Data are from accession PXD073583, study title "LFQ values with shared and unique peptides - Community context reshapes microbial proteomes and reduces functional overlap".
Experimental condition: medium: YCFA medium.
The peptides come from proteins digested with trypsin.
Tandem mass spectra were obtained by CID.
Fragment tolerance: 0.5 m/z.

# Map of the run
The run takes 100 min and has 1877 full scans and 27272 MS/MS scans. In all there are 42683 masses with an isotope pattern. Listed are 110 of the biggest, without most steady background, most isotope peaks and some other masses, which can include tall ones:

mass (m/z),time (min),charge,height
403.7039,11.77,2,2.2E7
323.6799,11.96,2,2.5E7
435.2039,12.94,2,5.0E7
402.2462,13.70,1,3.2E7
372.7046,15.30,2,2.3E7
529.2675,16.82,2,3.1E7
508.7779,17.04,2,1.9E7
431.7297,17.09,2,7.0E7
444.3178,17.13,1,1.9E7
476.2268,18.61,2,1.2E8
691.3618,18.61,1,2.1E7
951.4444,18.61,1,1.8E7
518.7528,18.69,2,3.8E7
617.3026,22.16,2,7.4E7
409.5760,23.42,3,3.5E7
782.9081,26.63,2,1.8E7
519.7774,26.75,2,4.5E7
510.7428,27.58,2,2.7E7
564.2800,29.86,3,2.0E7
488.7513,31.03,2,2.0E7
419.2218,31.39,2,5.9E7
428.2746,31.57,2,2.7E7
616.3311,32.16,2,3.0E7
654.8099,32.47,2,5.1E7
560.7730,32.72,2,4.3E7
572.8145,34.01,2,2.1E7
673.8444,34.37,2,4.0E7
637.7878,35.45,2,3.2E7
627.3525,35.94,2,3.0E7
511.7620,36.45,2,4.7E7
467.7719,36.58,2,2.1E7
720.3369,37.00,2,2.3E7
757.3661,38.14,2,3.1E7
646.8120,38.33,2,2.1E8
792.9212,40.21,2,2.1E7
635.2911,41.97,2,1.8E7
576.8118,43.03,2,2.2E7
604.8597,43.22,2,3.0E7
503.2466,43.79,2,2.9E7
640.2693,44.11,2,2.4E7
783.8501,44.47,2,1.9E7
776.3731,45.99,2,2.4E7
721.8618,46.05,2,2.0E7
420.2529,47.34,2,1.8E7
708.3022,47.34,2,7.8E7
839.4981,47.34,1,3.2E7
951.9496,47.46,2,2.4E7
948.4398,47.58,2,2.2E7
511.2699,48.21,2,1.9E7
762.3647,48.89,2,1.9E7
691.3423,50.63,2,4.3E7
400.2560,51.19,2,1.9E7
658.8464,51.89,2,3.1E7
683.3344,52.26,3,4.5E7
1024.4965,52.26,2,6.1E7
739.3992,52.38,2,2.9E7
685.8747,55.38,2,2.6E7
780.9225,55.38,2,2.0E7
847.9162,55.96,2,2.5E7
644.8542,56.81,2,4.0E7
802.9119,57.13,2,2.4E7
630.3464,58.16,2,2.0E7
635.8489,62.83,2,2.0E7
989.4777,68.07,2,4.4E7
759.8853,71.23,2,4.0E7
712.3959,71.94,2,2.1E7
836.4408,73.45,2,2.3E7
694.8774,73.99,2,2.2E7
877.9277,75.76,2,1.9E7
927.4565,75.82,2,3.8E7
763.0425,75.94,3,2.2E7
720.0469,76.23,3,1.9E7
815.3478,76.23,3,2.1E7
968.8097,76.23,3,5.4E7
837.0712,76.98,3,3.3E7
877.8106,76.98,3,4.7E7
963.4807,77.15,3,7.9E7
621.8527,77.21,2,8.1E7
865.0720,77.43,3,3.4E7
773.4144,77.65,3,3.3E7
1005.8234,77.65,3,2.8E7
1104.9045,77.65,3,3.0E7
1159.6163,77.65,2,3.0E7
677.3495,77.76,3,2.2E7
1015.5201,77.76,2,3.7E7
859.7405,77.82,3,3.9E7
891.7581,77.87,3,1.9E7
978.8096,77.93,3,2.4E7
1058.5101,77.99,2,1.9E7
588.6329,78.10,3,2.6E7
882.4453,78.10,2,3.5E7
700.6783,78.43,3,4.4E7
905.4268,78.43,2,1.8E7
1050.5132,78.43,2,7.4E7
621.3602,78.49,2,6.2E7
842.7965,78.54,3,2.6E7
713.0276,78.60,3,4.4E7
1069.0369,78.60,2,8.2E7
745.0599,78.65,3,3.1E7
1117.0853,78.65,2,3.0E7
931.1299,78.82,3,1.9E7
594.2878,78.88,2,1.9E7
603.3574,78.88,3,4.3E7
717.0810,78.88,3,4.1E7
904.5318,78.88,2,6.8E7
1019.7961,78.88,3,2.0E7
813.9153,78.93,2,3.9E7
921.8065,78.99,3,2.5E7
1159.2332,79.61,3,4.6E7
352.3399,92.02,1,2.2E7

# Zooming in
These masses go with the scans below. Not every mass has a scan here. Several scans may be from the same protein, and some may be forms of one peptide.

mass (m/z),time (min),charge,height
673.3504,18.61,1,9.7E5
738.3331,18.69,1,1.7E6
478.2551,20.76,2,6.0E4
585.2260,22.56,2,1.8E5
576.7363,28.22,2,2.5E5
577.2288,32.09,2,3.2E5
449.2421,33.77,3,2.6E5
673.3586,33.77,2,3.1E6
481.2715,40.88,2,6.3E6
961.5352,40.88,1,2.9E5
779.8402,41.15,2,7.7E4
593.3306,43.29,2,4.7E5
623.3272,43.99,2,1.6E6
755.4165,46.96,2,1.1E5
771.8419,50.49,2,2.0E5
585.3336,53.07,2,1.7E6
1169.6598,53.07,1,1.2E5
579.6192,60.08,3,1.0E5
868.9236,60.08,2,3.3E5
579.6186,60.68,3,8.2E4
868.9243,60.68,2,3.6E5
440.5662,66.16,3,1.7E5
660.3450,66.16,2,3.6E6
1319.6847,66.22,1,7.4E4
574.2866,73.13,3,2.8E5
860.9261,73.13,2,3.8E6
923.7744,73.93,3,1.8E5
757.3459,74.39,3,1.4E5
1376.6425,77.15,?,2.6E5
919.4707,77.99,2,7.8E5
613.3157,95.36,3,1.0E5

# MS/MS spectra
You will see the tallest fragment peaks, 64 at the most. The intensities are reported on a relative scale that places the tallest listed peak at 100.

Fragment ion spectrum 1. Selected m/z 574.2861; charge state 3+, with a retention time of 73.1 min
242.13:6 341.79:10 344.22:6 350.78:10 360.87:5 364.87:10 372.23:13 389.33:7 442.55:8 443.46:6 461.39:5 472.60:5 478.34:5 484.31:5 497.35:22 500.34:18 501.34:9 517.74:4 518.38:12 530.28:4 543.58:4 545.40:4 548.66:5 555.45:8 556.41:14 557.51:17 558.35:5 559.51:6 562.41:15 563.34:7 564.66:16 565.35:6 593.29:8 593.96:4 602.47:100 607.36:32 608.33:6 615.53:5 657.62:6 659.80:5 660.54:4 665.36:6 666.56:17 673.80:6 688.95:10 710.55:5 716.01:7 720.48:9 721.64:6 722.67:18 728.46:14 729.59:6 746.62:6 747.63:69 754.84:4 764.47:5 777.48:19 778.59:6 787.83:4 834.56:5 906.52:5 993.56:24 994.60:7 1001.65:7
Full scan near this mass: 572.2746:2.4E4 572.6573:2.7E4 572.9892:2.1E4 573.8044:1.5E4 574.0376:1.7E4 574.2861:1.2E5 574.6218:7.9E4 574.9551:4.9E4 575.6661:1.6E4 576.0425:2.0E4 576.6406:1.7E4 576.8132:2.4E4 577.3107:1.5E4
Best match: EFIQPISEGIEEAMK, probability 99%
From: Elongation factor G (fusA, A0A1M5ZRX4, Butyrivibrio fibrisolvens)
Fragment assignments: 478.34 is y4; 607.36 is y5; 720.48 is y6; 777.48 is y7; 389.33 is y7²⁺; 906.52 is y8; 993.56 is y9; 497.35 is y9²⁺; 602.47 is y11²⁺; 666.56 is y12²⁺; 518.38 is b4; 615.53 is b5; 728.46 is b6; 364.87 is b6²⁺; 1001.65 is b9; 722.67 is b13²⁺; 372.23 is b3-H2O; 500.34 is b4-H2O; 710.55 is b6-H2O; 608.33 is y5 13C; 729.59 is b6 13C; 778.59 is y7 13C; 994.60 is y9 13C

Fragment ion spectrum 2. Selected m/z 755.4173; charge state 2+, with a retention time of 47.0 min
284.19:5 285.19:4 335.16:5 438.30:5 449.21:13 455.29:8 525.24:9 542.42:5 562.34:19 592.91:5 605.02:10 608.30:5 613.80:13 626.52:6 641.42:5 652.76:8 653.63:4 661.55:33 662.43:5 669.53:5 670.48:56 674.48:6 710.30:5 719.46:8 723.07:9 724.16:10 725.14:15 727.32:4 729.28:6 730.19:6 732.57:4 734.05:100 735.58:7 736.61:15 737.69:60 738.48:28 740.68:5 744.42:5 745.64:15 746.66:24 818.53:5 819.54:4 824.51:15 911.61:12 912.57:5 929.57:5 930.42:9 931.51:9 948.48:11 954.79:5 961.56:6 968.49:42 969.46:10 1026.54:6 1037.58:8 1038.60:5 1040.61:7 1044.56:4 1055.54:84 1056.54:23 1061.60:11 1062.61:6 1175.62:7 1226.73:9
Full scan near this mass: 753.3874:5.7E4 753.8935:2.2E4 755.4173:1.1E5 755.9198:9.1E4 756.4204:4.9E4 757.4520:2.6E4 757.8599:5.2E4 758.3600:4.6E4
Best match: GILK[Carbamyl]SGSYVLNSTK, probability 90%
From: Elongation factor G (fusA, A0A1M5ZRX4, Butyrivibrio fibrisolvens)
Fragment assignments: 335.16 is y3; 449.21 is y4; 562.34 is y5; 824.51 is y7; 911.61 is y8; 968.49 is y9; 1055.54 is y10; 1226.73 is y11; 613.80 is y11²⁺; 670.48 is y12²⁺; 284.19 is b3; 455.29 is b4; 542.42 is b5; 948.48 is b9; 1061.60 is b10; 1175.62 is b11; 1037.58 is y10-H2O; 605.02 is y11-H2O²⁺; 438.30 is b4-NH3; 525.24 is b5-NH3; 930.42 is b9-H2O; 1044.56 is b10-NH3; 661.55 is y6 or y12-H2O²⁺; 746.66 is parent-H2O²⁺; 912.57 is y8 13C; 969.46 is y9 13C; 1056.54 is y10 13C; 1062.61 is b10 13C

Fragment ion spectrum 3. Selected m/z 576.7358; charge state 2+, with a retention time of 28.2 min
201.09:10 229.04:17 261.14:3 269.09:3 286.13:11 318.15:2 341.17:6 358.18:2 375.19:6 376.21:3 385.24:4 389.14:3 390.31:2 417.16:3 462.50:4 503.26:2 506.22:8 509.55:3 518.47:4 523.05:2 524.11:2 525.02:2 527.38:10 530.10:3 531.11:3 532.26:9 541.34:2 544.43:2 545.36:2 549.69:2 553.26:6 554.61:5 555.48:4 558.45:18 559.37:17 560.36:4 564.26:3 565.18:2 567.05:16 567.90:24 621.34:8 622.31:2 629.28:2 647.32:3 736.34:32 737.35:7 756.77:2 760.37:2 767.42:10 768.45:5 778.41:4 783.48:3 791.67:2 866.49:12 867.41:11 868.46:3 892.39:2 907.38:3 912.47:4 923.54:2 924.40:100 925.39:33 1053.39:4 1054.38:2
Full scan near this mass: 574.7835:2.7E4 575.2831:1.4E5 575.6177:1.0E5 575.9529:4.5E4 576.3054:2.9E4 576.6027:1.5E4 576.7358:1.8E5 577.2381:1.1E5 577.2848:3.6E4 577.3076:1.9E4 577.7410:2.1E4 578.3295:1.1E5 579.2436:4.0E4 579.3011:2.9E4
Best match: VEGMDDMGNGK, probability 99%
From: Elongation factor G (fusA, A0A1M5ZRX4, Butyrivibrio fibrisolvens)
Fragment assignments: 318.15 is y3; 375.19 is y4; 506.22 is y5; 621.34 is y6; 736.34 is y7; 867.41 is y8; 924.40 is y9; 1053.39 is y10; 527.38 is y10²⁺; 229.04 is b2; 286.13 is b3; 417.16 is b4; 532.26 is b5; 647.32 is b6; 778.41 is b7; 358.18 is y4-NH3; 907.38 is y9-NH3; 629.28 is b6-H2O; 760.37 is b7-H2O; 201.09 is a2; 389.14 is a4; 567.90 is parent-H2O²⁺; 622.31 is y6 13C; 737.35 is y7 13C; 868.46 is y8 13C; 925.39 is y9 13C; 1054.38 is y10 13C

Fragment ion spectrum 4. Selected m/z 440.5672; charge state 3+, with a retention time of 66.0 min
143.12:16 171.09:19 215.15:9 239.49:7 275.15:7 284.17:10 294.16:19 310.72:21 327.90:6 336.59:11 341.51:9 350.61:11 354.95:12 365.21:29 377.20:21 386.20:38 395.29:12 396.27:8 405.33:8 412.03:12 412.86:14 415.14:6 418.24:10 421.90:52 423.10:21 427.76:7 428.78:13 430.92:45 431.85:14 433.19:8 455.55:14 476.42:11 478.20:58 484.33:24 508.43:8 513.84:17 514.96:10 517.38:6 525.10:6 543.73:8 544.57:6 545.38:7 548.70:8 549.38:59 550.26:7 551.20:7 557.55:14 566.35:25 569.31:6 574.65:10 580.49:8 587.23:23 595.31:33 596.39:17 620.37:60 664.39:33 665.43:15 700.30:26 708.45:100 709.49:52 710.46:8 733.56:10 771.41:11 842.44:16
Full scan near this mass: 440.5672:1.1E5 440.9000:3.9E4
Best match: STEDGPLAALAFK, probability 99%
From: Elongation factor G (fusA, A0A1M5ZRX4, Butyrivibrio fibrisolvens)
Fragment assignments: 294.16 is y2; 365.21 is y3; 549.38 is y5; 275.15 is y5²⁺; 620.37 is y6; 310.72 is y6²⁺; 733.56 is y7; 566.35 is y11²⁺; 433.19 is b4; 587.23 is b6; 700.30 is b7; 350.61 is b7²⁺; 771.41 is b8; 386.20 is b8²⁺; 842.44 is b9; 421.90 is b9²⁺; 513.84 is b11²⁺; 171.09 is b2-H2O; 415.14 is b4-H2O; 569.31 is b6-H2O; 377.20 is b8-H2O²⁺; 412.86 is b9-H2O²⁺; 478.20 is b10²⁺ or y4; 550.26 is y5 13C

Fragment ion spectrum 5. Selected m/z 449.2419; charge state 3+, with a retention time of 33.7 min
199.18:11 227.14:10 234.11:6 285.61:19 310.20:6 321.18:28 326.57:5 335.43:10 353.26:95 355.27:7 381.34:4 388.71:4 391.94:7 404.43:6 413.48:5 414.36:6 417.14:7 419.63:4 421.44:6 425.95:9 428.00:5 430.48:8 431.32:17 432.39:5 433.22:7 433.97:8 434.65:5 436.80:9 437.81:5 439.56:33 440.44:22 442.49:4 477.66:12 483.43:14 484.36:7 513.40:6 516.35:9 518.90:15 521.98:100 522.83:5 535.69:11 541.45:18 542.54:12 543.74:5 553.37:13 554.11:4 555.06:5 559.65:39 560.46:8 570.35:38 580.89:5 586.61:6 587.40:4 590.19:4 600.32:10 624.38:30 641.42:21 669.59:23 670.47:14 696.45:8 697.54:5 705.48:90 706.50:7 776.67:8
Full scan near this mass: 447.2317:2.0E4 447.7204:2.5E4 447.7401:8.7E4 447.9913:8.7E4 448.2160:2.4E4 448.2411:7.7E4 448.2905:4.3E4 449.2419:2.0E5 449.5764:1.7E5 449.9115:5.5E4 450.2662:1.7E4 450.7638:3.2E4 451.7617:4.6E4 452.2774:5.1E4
Best match: VEANVGAPQVAYK, probability 99%
From: Elongation factor G (fusA, A0A1M5ZRX4, Butyrivibrio fibrisolvens)
Fragment assignments: 310.20 is y2; 381.34 is y3; 705.48 is y6; 353.26 is y6²⁺; 559.65 is y11²⁺; 414.36 is b4; 513.40 is b5; 570.35 is b6; 285.61 is b6²⁺; 641.42 is b7; 321.18 is b7²⁺; 433.97 is b9²⁺; 483.43 is b10²⁺; 518.90 is b11²⁺; 600.32 is b12²⁺; 706.50 is y6 13C

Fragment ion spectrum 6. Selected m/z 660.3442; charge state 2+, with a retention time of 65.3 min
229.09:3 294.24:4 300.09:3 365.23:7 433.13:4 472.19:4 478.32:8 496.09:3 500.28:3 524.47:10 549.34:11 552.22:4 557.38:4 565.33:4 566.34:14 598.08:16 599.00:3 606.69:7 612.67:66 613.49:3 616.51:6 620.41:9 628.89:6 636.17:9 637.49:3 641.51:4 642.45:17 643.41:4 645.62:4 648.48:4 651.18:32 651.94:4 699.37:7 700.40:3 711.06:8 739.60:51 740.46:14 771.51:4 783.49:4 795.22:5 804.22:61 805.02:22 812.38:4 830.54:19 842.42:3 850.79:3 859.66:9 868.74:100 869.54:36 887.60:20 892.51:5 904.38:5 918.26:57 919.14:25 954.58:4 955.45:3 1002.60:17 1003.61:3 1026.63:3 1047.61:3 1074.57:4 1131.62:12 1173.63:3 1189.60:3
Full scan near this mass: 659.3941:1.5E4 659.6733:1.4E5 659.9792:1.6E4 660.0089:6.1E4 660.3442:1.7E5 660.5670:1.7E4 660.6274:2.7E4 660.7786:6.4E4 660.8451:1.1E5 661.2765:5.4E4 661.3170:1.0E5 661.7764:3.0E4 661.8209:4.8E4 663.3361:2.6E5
The same neutral mass as scan 4, at another charge. The peaks in common include that scan's b4, b8, b9, y2, y3, y5, y6 and y11²⁺.
Best match: STEDGPLAALAFK, probability 99%
From: Elongation factor G (fusA, A0A1M5ZRX4, Butyrivibrio fibrisolvens)
Fragment assignments: 294.24 is y2; 365.23 is y3; 478.32 is y4; 549.34 is y5; 620.41 is y6; 830.54 is y8; 887.60 is y9; 1002.60 is y10; 1131.62 is y11; 566.34 is y11²⁺; 433.13 is b4; 771.51 is b8; 842.42 is b9; 955.45 is b10; 1026.63 is b11; 1173.63 is b12; 300.09 is b3-H2O; 472.19 is b5-H2O; 651.18 is parent-H2O²⁺; 1003.61 is y10 13C

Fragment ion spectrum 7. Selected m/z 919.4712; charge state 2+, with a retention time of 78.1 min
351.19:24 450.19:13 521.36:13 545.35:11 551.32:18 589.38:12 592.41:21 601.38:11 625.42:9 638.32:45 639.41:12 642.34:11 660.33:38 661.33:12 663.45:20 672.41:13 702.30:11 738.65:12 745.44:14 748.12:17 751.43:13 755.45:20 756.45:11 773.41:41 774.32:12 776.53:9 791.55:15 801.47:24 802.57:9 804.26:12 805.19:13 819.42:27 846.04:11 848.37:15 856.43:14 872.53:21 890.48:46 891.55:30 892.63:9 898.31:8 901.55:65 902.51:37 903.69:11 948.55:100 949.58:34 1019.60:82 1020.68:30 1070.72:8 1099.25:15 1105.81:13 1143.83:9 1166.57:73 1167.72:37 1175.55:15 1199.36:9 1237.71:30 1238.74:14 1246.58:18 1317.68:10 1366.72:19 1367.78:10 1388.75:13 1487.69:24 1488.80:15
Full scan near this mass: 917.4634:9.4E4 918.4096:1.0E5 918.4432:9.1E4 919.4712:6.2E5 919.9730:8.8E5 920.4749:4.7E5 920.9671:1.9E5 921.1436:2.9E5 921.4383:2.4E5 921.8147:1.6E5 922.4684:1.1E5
Best match: TEIQEAFAGDIAAAVGFK, probability 99%
From: Elongation factor G (fusA, A0A1M5ZRX4, Butyrivibrio fibrisolvens)
Fragment assignments: 351.19 is y3; 450.19 is y4; 521.36 is y5; 592.41 is y6; 663.45 is y7; 776.53 is y8; 891.55 is y9; 948.55 is y10; 1019.60 is y11; 1166.57 is y12; 1237.71 is y13; 1366.72 is y14; 748.12 is y15²⁺; 601.38 is b5; 672.41 is b6; 819.42 is b7; 890.48 is b8; 1175.55 is b11; 1246.58 is b12; 1317.68 is b13; 1388.75 is b14; 1487.69 is b15; 801.47 is b7-H2O; 872.53 is b8-H2O; 802.57 is b7-H2O 13C; 892.63 is y9 13C; 949.58 is y10 13C; 1020.68 is y11 13C; 1167.72 is y12 13C; 1238.74 is y13 13C; 1367.78 is y14 13C; 1488.80 is b15 13C

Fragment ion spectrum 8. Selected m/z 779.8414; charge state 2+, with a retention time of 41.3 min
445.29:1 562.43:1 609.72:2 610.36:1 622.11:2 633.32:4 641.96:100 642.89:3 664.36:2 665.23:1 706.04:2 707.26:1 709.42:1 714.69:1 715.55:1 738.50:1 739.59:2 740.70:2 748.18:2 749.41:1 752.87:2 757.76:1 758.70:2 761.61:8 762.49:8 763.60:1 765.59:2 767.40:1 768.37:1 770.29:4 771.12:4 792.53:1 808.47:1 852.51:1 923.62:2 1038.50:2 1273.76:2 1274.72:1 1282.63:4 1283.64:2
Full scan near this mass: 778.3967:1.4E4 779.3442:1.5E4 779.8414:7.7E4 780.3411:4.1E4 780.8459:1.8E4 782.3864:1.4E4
Best match: FEPM[Oxidation]DANGEELYK, probability 98%
From: Elongation factor G (fusA, A0A1M5ZRX4, Butyrivibrio fibrisolvens)
Fragment assignments: 1282.63 is y11; 641.96 is y11²⁺; 1283.64 is y11 13C

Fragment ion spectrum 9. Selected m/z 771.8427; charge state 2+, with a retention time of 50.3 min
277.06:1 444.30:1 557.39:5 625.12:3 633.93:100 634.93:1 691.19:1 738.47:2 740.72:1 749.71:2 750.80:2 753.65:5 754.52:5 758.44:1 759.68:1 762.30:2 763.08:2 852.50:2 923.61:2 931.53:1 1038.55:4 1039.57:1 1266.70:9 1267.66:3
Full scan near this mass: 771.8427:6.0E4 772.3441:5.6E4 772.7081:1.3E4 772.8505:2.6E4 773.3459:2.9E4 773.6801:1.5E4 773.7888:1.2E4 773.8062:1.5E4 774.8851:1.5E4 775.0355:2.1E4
Best match: FEPMDANGEELYK, probability 90%
From: Elongation factor G (fusA, A0A1M5ZRX4, Butyrivibrio fibrisolvens)
Fragment assignments: 738.47 is y6; 852.50 is y7; 923.61 is y8; 1038.55 is y9; 1266.70 is y11; 633.93 is y11²⁺; 625.12 is y11-H2O²⁺; 1039.57 is y9 13C; 1267.66 is y11 13C

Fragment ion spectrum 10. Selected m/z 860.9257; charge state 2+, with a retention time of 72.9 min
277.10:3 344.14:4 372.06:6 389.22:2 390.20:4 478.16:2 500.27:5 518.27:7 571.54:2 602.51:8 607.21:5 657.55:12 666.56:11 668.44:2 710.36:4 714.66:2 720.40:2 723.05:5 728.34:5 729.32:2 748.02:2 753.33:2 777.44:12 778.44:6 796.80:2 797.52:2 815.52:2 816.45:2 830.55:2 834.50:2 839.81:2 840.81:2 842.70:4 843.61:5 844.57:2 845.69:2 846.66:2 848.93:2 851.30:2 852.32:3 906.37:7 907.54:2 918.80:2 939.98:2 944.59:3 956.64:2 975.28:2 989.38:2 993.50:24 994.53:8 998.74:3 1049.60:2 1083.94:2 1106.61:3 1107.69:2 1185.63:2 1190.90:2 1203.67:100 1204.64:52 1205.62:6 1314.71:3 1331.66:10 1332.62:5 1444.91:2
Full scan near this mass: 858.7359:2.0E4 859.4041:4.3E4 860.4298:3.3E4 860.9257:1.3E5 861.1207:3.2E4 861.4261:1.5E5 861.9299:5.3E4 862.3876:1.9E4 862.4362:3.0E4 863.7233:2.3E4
Same neutral mass as scan 1, at another charge and at about the same time. Shared peaks include that scan's y4, y5, y6, y7, y8, y9, y11²⁺ and y12²⁺.
Best match: EFIQPISEGIEEAMK, probability 99%
From: Elongation factor G (fusA, A0A1M5ZRX4, Butyrivibrio fibrisolvens)
Fragment assignments: 478.16 is y4; 607.21 is y5; 720.40 is y6; 777.44 is y7; 906.37 is y8; 993.50 is y9; 1106.61 is y10; 1203.67 is y11; 602.51 is y11²⁺; 1331.66 is y12; 666.56 is y12²⁺; 723.05 is y13²⁺; 277.10 is b2; 390.20 is b3; 518.27 is b4; 728.34 is b6; 815.52 is b7; 944.59 is b8; 1314.71 is y12-NH3; 657.55 is y12-H2O²⁺; 372.06 is b3-H2O; 500.27 is b4-H2O; 710.36 is b6-H2O; 729.32 is b6 13C; 778.44 is y7 13C; 907.54 is y8 13C; 994.53 is y9 13C; 1107.69 is y10 13C; 1204.64 is y11 13C; 1332.62 is y12 13C

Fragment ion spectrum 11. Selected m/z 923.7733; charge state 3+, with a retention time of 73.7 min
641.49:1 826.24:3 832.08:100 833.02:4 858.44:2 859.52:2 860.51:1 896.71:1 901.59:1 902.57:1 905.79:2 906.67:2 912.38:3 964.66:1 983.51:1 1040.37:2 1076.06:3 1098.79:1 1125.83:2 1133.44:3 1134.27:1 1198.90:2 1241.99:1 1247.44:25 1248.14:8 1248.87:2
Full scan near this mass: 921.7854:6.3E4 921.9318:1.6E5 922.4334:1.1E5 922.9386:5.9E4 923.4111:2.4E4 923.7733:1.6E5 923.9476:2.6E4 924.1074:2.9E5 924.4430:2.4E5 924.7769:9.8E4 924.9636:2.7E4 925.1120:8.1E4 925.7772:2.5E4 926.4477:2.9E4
Best match: FEPMDANGEELYKFDNEVVGGAIPK, probability 90%
From: Elongation factor G (fusA, A0A1M5ZRX4, Butyrivibrio fibrisolvens)
Fragment assignments: 1133.44 is y21²⁺; 1247.44 is y23²⁺; 832.08 is y23³⁺

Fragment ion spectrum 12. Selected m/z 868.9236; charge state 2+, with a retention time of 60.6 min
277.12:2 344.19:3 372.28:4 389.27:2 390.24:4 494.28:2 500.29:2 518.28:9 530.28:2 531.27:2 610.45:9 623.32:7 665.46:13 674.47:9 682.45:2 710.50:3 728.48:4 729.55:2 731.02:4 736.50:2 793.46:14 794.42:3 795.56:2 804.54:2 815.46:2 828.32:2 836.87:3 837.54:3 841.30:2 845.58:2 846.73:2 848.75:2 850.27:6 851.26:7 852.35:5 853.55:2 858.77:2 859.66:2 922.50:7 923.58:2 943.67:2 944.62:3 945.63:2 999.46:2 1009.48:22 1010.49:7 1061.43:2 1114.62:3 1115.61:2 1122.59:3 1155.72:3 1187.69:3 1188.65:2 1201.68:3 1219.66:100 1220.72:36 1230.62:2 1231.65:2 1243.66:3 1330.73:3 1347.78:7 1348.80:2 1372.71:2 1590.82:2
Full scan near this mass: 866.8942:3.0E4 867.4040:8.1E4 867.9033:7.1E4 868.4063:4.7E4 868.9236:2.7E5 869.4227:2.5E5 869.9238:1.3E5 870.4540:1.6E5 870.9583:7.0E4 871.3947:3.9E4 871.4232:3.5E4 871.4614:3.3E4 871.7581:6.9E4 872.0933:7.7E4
Compared with scan 10, this peptide measures about 16.00 Da heavier. Shared peaks include scan 10's b3, b4, b6, b7 and b8. Shifted by that mass: scan 10's y4 to 494.28, y5 to 623.32, y6 to 736.50, y7 to 793.46, y8 to 922.50.
Best match: EFIQPISEGIEEAM[Oxidation]K, probability 99%
From: Elongation factor G (fusA, A0A1M5ZRX4, Butyrivibrio fibrisolvens)
Fragment assignments: 494.28 is y4; 623.32 is y5; 736.50 is y6; 793.46 is y7; 922.50 is y8; 1009.48 is y9; 1122.59 is y10; 1219.66 is y11; 610.45 is y11²⁺; 1347.78 is y12; 674.47 is y12²⁺; 731.02 is y13²⁺; 390.24 is b3; 518.28 is b4; 728.48 is b6; 815.46 is b7; 944.62 is b8; 1114.62 is b10; 1243.66 is b11; 1372.71 is b12; 1201.68 is y11-H2O; 1330.73 is y12-NH3; 665.46 is y12-H2O²⁺; 372.28 is b3-H2O; 500.29 is b4-H2O; 710.50 is b6-H2O; 729.55 is b6 13C; 794.42 is y7 13C; 923.58 is y8 13C; 945.63 is b8 13C; 1010.49 is y9 13C; 1115.61 is b10 13C; 1220.72 is y11 13C; 1348.80 is y12 13C

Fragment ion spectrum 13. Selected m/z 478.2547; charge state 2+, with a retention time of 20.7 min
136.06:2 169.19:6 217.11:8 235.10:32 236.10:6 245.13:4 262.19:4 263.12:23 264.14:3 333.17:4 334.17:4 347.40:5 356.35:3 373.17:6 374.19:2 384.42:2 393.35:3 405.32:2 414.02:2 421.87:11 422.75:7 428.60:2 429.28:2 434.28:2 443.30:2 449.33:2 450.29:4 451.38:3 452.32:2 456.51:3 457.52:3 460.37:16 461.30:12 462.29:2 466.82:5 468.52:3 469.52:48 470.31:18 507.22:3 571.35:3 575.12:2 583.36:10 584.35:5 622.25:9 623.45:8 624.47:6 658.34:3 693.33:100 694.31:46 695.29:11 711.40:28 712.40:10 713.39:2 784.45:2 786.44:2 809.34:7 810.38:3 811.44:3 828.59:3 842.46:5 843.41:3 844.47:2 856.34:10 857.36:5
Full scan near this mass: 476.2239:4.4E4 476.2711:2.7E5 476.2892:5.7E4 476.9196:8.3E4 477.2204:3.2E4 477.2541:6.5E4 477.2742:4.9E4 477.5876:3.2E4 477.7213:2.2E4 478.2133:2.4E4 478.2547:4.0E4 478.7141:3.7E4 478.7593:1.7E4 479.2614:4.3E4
Best match: IMQIHADK, probability 99%
From: Elongation factor G (fusA, A0A1M5ZRX4, Butyrivibrio fibrisolvens)
Fragment assignments: 262.19 is y2; 333.17 is y3; 470.31 is y4; 583.36 is y5; 711.40 is y6; 842.46 is y7; 421.87 is y7²⁺; 373.17 is b3; 809.34 is b7; 217.11 is a2; 469.52 is parent-H2O²⁺; 374.19 is b3 13C; 712.40 is y6 13C; 810.38 is b7 13C; 843.41 is y7 13C

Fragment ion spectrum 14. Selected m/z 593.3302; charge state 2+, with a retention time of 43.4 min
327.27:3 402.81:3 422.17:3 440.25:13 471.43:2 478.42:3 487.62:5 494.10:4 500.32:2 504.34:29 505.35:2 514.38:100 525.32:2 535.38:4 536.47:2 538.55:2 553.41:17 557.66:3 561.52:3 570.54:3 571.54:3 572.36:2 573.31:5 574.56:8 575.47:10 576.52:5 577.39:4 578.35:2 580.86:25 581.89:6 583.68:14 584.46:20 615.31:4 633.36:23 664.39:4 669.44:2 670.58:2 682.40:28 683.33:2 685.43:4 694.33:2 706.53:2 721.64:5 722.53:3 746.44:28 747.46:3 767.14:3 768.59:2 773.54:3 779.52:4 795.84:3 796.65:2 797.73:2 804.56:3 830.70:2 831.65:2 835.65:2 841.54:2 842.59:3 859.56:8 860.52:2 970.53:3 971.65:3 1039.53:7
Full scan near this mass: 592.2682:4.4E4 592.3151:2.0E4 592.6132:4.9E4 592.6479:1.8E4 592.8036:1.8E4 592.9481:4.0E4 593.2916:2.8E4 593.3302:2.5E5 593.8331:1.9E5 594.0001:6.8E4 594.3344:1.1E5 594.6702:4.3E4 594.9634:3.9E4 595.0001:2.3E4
Best match: ASPALLEPIM[Oxidation]K, probability 99%
From: Elongation factor G (fusA, A0A1M5ZRX4, Butyrivibrio fibrisolvens)
Fragment assignments: 504.34 is y4; 633.36 is y5; 746.44 is y6; 859.56 is y7; 514.38 is y9²⁺; 327.27 is b4; 440.25 is b5; 553.41 is b6; 682.40 is b7; 779.52 is b8; 1039.53 is b10; 615.31 is y5-H2O; 841.54 is y7-H2O; 842.59 is y7-NH3; 535.38 is b6-H2O; 664.39 is b7-H2O; 584.46 is parent-H2O²⁺; 505.35 is y4 13C; 683.33 is b7 13C; 747.46 is y6 13C; 860.52 is y7 13C

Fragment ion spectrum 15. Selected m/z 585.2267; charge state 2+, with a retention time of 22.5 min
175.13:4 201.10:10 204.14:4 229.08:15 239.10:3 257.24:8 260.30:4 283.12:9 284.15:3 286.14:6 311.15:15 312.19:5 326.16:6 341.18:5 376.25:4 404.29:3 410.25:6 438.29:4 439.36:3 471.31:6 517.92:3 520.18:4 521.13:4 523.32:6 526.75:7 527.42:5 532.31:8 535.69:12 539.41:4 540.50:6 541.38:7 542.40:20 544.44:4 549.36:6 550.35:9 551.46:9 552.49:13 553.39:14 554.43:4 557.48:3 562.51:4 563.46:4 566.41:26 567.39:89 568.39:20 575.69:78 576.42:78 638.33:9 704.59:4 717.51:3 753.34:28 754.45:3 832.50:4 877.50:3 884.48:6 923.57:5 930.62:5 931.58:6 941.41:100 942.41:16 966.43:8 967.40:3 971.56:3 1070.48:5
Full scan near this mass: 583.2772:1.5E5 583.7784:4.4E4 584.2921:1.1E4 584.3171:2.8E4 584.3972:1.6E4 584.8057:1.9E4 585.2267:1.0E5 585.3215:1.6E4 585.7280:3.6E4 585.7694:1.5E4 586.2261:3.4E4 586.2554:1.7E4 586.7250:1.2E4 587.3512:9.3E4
Relative to scan 3, this peptide measures about 16.98 Da heavier. Shared peaks include scan 3's b2, b3 and b5. Shifted by that mass: scan 3's y5 to 523.32, y6 to 638.33, y7 to 753.34, y8 to 884.48, y9 to 941.41.
Best match: VEGMDDM[Oxidation]GN[Deamidated]GK, probability 95%
From: Elongation factor G (fusA, A0A1M5ZRX4, Butyrivibrio fibrisolvens)
Fragment assignments: 204.14 is y2; 376.25 is y4; 523.32 is y5; 638.33 is y6; 753.34 is y7; 884.48 is y8; 941.41 is y9; 471.31 is y9²⁺; 1070.48 is y10; 535.69 is y10²⁺; 229.08 is b2; 286.14 is b3; 532.31 is b5; 966.43 is b9; 201.10 is a2; 576.42 is parent-H2O²⁺; 754.45 is y7 13C; 942.41 is y9 13C; 967.40 is b9 13C

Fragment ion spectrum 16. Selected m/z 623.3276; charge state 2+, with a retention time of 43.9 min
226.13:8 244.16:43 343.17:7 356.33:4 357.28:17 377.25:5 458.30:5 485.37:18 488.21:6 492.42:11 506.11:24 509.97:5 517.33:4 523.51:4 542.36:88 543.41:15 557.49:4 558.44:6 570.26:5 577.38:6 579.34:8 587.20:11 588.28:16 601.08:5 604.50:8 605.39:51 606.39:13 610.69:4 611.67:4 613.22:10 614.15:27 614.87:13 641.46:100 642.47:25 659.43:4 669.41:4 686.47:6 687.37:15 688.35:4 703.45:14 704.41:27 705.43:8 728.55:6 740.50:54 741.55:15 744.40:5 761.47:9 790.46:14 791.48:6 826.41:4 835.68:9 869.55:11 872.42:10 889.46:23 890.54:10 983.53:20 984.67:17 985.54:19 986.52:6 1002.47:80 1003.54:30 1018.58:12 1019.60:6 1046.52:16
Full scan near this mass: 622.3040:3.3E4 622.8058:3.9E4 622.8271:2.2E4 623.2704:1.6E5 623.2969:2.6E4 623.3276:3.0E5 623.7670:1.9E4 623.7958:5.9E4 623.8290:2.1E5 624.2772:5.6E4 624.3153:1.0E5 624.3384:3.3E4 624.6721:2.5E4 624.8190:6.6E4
Best match: FDNEVVGGAIPK, probability 99%
From: Elongation factor G (fusA, A0A1M5ZRX4, Butyrivibrio fibrisolvens)
Fragment assignments: 244.16 is y2; 357.28 is y3; 485.37 is y5; 542.36 is y6; 641.46 is y7; 740.50 is y8; 869.55 is y9; 983.53 is y10; 492.42 is y10²⁺; 377.25 is b3; 506.11 is b4; 605.39 is b5; 704.41 is b6; 761.47 is b7; 889.46 is b9; 1002.47 is b10; 226.13 is y2-H2O; 488.21 is b4-H2O; 587.20 is b5-H2O; 588.28 is b5-NH3; 686.47 is b6-H2O; 687.37 is b6-NH3; 744.40 is b7-NH3; 872.42 is b9-NH3; 985.54 is b10-NH3; 577.38 is a5; 543.41 is y6 13C; 606.39 is b5 13C; 642.47 is y7 13C; 688.35 is b6-NH3 13C; 705.43 is b6 13C; 741.55 is y8 13C; 890.54 is b9 13C; 986.52 is b10-NH3 13C; 1003.54 is b10 13C

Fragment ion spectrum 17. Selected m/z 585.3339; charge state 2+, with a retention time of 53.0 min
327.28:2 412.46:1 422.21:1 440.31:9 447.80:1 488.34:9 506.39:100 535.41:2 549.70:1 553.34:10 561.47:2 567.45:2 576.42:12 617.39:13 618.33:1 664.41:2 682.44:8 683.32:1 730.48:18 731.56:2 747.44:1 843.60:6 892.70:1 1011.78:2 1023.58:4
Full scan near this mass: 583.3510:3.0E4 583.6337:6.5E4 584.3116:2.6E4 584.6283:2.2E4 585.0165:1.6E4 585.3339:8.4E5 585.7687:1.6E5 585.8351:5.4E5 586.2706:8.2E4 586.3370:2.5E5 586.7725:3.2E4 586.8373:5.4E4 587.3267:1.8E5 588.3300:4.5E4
Against scan 14, the neutral mass is about 15.99 Da lighter. The peaks in common include that scan's b5, b6 and b7. Shifted by that mass: that scan's b10 to 1023.58, y4 to 488.34, y5 to 617.39, y6 to 730.48, y7 to 843.60.
Best match: ASPALLEPIMK, probability 99%
From: Elongation factor G (fusA, A0A1M5ZRX4, Butyrivibrio fibrisolvens)
Fragment assignments: 488.34 is y4; 617.39 is y5; 730.48 is y6; 843.60 is y7; 1011.78 is y9; 506.39 is y9²⁺; 440.31 is b5; 553.34 is b6; 682.44 is b7; 1023.58 is b10; 535.41 is b6-H2O; 664.41 is b7-H2O; 576.42 is parent-H2O²⁺; 618.33 is y5 13C; 683.32 is b7 13C; 731.56 is y6 13C

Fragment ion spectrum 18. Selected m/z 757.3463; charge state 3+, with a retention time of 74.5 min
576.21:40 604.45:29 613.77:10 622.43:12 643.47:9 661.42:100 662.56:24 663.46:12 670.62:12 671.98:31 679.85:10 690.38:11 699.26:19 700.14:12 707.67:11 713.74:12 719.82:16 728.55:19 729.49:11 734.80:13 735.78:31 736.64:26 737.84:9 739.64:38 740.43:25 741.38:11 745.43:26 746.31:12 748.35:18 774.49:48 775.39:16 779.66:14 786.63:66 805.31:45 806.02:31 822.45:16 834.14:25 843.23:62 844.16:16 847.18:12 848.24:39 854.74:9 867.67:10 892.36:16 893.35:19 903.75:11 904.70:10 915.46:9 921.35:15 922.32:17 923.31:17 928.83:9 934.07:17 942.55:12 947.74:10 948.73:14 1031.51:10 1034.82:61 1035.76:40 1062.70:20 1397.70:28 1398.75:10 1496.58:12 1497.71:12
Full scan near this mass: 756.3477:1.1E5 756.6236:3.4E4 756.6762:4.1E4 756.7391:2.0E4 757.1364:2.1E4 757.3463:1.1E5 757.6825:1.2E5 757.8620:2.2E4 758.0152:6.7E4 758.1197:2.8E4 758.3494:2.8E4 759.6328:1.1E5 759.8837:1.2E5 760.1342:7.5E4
Best match: VEVTM[Oxidation]PEEYMGDVIGDINSR, probability 75%; alternatively VEVTMPEEYM[Oxidation]GDVIGDINSR, probability 10%
Too few site-determining ions to place the modification firmly.
From: Elongation factor G (fusA, A0A1M5ZRX4, Butyrivibrio fibrisolvens)
Fragment assignments under the best match: 604.45 is y5; 661.42 is y6; 774.49 is y7; 670.62 is y12²⁺; 734.80 is y13²⁺; 848.24 is y15²⁺; 921.35 is y16²⁺; 576.21 is b5; 1397.70 is b12; 1496.58 is b13; 805.31 is b14²⁺; 834.14 is b15²⁺; 643.47 is y6-H2O; 662.56 is y6 13C; 775.39 is y7 13C; 1398.75 is b12 13C; 1497.71 is b13 13C

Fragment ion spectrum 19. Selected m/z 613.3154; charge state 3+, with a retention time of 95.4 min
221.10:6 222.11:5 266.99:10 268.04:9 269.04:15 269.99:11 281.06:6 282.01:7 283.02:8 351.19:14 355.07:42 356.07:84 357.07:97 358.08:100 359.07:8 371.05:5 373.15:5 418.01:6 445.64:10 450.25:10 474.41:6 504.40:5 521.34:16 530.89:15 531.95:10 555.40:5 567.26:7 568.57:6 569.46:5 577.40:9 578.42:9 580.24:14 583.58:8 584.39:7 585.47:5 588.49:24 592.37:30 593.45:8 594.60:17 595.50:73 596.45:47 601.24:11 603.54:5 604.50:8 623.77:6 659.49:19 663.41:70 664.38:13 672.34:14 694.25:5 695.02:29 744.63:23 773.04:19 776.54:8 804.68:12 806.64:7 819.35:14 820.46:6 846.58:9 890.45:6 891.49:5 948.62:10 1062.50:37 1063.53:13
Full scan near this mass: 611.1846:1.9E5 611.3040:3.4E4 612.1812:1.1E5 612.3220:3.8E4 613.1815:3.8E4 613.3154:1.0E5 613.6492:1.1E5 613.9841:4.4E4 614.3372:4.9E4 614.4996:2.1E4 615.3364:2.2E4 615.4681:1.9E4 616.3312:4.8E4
The same neutral mass as scan 7, in a different charge state, but 17 min later. Recurring here: scan 7's b8, y3, y4, y5, y6, y7, y8 and y10.
Best match: TEIQEAFAGDIAAAVGFK, probability 99%
From: Elongation factor G (fusA, A0A1M5ZRX4, Butyrivibrio fibrisolvens)
Fragment assignments: 351.19 is y3; 450.25 is y4; 521.34 is y5; 592.37 is y6; 663.41 is y7; 776.54 is y8; 948.62 is y10; 804.68 is y16²⁺; 601.24 is b5; 672.34 is b6; 819.35 is b7; 890.45 is b8; 474.41 is b9²⁺; 1062.50 is b10; 588.49 is b11²⁺; 623.77 is b12²⁺; 659.49 is b13²⁺; 695.02 is b14²⁺; 744.63 is b15²⁺; 773.04 is b16²⁺; 846.58 is b17²⁺; 504.40 is y5-NH3; 593.45 is y6 13C; 664.38 is y7 13C; 820.46 is b7 13C; 1063.53 is b10 13C

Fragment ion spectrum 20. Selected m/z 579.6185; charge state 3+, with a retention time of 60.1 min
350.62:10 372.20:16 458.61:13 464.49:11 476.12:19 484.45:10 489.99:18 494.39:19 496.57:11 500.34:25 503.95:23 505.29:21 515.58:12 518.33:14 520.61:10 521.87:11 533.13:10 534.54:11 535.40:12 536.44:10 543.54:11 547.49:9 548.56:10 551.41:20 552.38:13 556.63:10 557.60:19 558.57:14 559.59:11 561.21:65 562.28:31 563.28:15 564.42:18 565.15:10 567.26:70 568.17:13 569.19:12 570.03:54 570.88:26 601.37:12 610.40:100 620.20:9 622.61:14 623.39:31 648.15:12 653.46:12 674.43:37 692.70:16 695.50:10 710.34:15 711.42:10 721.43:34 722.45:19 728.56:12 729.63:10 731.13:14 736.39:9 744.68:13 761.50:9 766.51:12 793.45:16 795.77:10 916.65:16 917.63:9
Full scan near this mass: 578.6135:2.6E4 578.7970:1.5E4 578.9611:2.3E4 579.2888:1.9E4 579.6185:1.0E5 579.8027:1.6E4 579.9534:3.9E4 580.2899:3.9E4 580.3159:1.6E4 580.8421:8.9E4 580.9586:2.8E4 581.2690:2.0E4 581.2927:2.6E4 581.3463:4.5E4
The same neutral mass as scan 12, at another charge. Shared peaks include that scan's b6, y4, y5, y6, y7, y11²⁺, y12²⁺ and y13²⁺.
Best match: EFIQPISEGIEEAM[Oxidation]K, probability 99%
From: Elongation factor G (fusA, A0A1M5ZRX4, Butyrivibrio fibrisolvens)
Fragment assignments: 494.39 is y4; 623.39 is y5; 736.39 is y6; 793.45 is y7; 505.29 is y9²⁺; 610.40 is y11²⁺; 674.43 is y12²⁺; 731.13 is y13²⁺; 518.33 is b4; 728.56 is b6; 622.61 is b11²⁺; 500.34 is b4-H2O

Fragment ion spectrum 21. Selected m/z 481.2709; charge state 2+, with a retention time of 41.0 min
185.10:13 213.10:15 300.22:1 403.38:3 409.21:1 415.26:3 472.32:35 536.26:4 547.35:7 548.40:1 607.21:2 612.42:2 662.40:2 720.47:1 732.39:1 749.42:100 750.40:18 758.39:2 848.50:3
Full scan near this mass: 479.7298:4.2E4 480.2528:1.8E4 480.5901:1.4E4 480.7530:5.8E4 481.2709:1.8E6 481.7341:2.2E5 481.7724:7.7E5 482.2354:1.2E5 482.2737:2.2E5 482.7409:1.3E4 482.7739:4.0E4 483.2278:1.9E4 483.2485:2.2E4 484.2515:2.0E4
Best match: IVSDPFVGK, probability 99%
From: Elongation factor G (fusA, A0A1M5ZRX4, Butyrivibrio fibrisolvens)
Fragment assignments: 547.35 is y5; 662.40 is y6; 749.42 is y7; 848.50 is y8; 213.10 is b2; 300.22 is b3; 415.26 is b4; 758.39 is b7; 732.39 is y7-NH3; 185.10 is a2; 472.32 is parent-H2O²⁺; 548.40 is y5 13C; 750.40 is y7 13C

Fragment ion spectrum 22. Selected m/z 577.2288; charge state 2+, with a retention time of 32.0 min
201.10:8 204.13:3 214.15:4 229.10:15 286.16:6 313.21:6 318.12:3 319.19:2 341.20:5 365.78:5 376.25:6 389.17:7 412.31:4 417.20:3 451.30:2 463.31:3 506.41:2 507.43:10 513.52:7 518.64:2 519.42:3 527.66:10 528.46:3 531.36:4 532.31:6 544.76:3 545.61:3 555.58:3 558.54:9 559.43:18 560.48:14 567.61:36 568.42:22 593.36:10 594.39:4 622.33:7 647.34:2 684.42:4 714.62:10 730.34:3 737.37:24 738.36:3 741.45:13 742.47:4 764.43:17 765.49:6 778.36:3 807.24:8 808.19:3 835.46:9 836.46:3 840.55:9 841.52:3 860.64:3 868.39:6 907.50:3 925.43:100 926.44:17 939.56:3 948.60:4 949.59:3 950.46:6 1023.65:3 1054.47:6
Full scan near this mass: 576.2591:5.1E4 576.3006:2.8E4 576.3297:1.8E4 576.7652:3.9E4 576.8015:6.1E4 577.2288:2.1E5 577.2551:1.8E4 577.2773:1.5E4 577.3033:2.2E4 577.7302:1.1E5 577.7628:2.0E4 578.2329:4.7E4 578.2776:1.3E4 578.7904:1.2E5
Relative to scan 3, the neutral mass is about 0.99 Da heavier. The peaks in common include that scan's b2, b3, b4, b5, b6, b7 and y10²⁺.
Best match: VEGMDDMGN[Deamidated]GK, probability 98%
From: Elongation factor G (fusA, A0A1M5ZRX4, Butyrivibrio fibrisolvens)
Fragment assignments: 204.13 is y2; 319.19 is y3; 376.25 is y4; 507.43 is y5; 622.33 is y6; 737.37 is y7; 868.39 is y8; 925.43 is y9; 463.31 is y9²⁺; 1054.47 is y10; 527.66 is y10²⁺; 229.10 is b2; 286.16 is b3; 417.20 is b4; 532.31 is b5; 647.34 is b6; 778.36 is b7; 835.46 is b8; 950.46 is b9; 907.50 is y9-H2O; 201.10 is a2; 389.17 is a4; 738.36 is y7 13C; 836.46 is b8 13C; 926.44 is y9 13C

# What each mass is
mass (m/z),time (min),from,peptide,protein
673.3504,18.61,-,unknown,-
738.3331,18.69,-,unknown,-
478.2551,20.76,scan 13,IMQIHADK,fusA
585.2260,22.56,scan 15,VEGMDDM[Oxidation]GN[Deamidated]GK,fusA
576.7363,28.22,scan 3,VEGMDDMGNGK,fusA
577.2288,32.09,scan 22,VEGMDDMGN[Deamidated]GK,fusA
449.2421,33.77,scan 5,VEANVGAPQVAYK,fusA
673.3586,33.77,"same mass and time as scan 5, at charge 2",VEANVGAPQVAYK,fusA
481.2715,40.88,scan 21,IVSDPFVGK,fusA
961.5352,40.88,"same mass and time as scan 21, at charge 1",IVSDPFVGK,fusA
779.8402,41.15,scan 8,FEPM[Oxidation]DANGEELYK,fusA
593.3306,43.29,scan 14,ASPALLEPIM[Oxidation]K,fusA
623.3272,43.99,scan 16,FDNEVVGGAIPK,fusA
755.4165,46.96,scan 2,GILK[Carbamyl]SGSYVLNSTK,fusA
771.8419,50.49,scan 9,FEPMDANGEELYK,fusA
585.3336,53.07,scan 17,ASPALLEPIMK,fusA
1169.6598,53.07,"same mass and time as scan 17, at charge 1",ASPALLEPIMK,fusA
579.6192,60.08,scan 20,EFIQPISEGIEEAM[Oxidation]K,fusA
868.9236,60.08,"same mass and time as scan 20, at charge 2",EFIQPISEGIEEAM[Oxidation]K,fusA
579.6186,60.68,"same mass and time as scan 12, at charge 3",EFIQPISEGIEEAM[Oxidation]K,fusA
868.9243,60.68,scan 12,EFIQPISEGIEEAM[Oxidation]K,fusA
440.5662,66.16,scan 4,STEDGPLAALAFK,fusA
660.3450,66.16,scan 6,STEDGPLAALAFK,fusA
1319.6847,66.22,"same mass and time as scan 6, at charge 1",STEDGPLAALAFK,fusA
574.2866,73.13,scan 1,EFIQPISEGIEEAMK,fusA
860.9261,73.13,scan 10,EFIQPISEGIEEAMK,fusA
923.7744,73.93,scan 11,FEPMDANGEELYKFDNEVVGGAIPK,fusA
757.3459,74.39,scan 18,VEVTM[Oxidation]PEEYMGDVIGDINSR (site uncertain),fusA
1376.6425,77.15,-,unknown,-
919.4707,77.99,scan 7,TEIQEAFAGDIAAAVGFK,fusA
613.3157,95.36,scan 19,TEIQEAFAGDIAAAVGFK,fusA

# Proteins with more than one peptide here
- Scans 1, 2, 3, 4, 5, 6, 7, 8, 9, 10, 11, 12, 13, 14, 15, 16, 17, 18, 19, 20, 21 and 22: 13 peptides of Elongation factor G (fusA, A0A1M5ZRX4, Butyrivibrio fibrisolvens). These scans cover residues 314-335, 344-357, 366-373, 375-392, 482-494, 524-563, 609-639 and 643-653 of its 706 residues.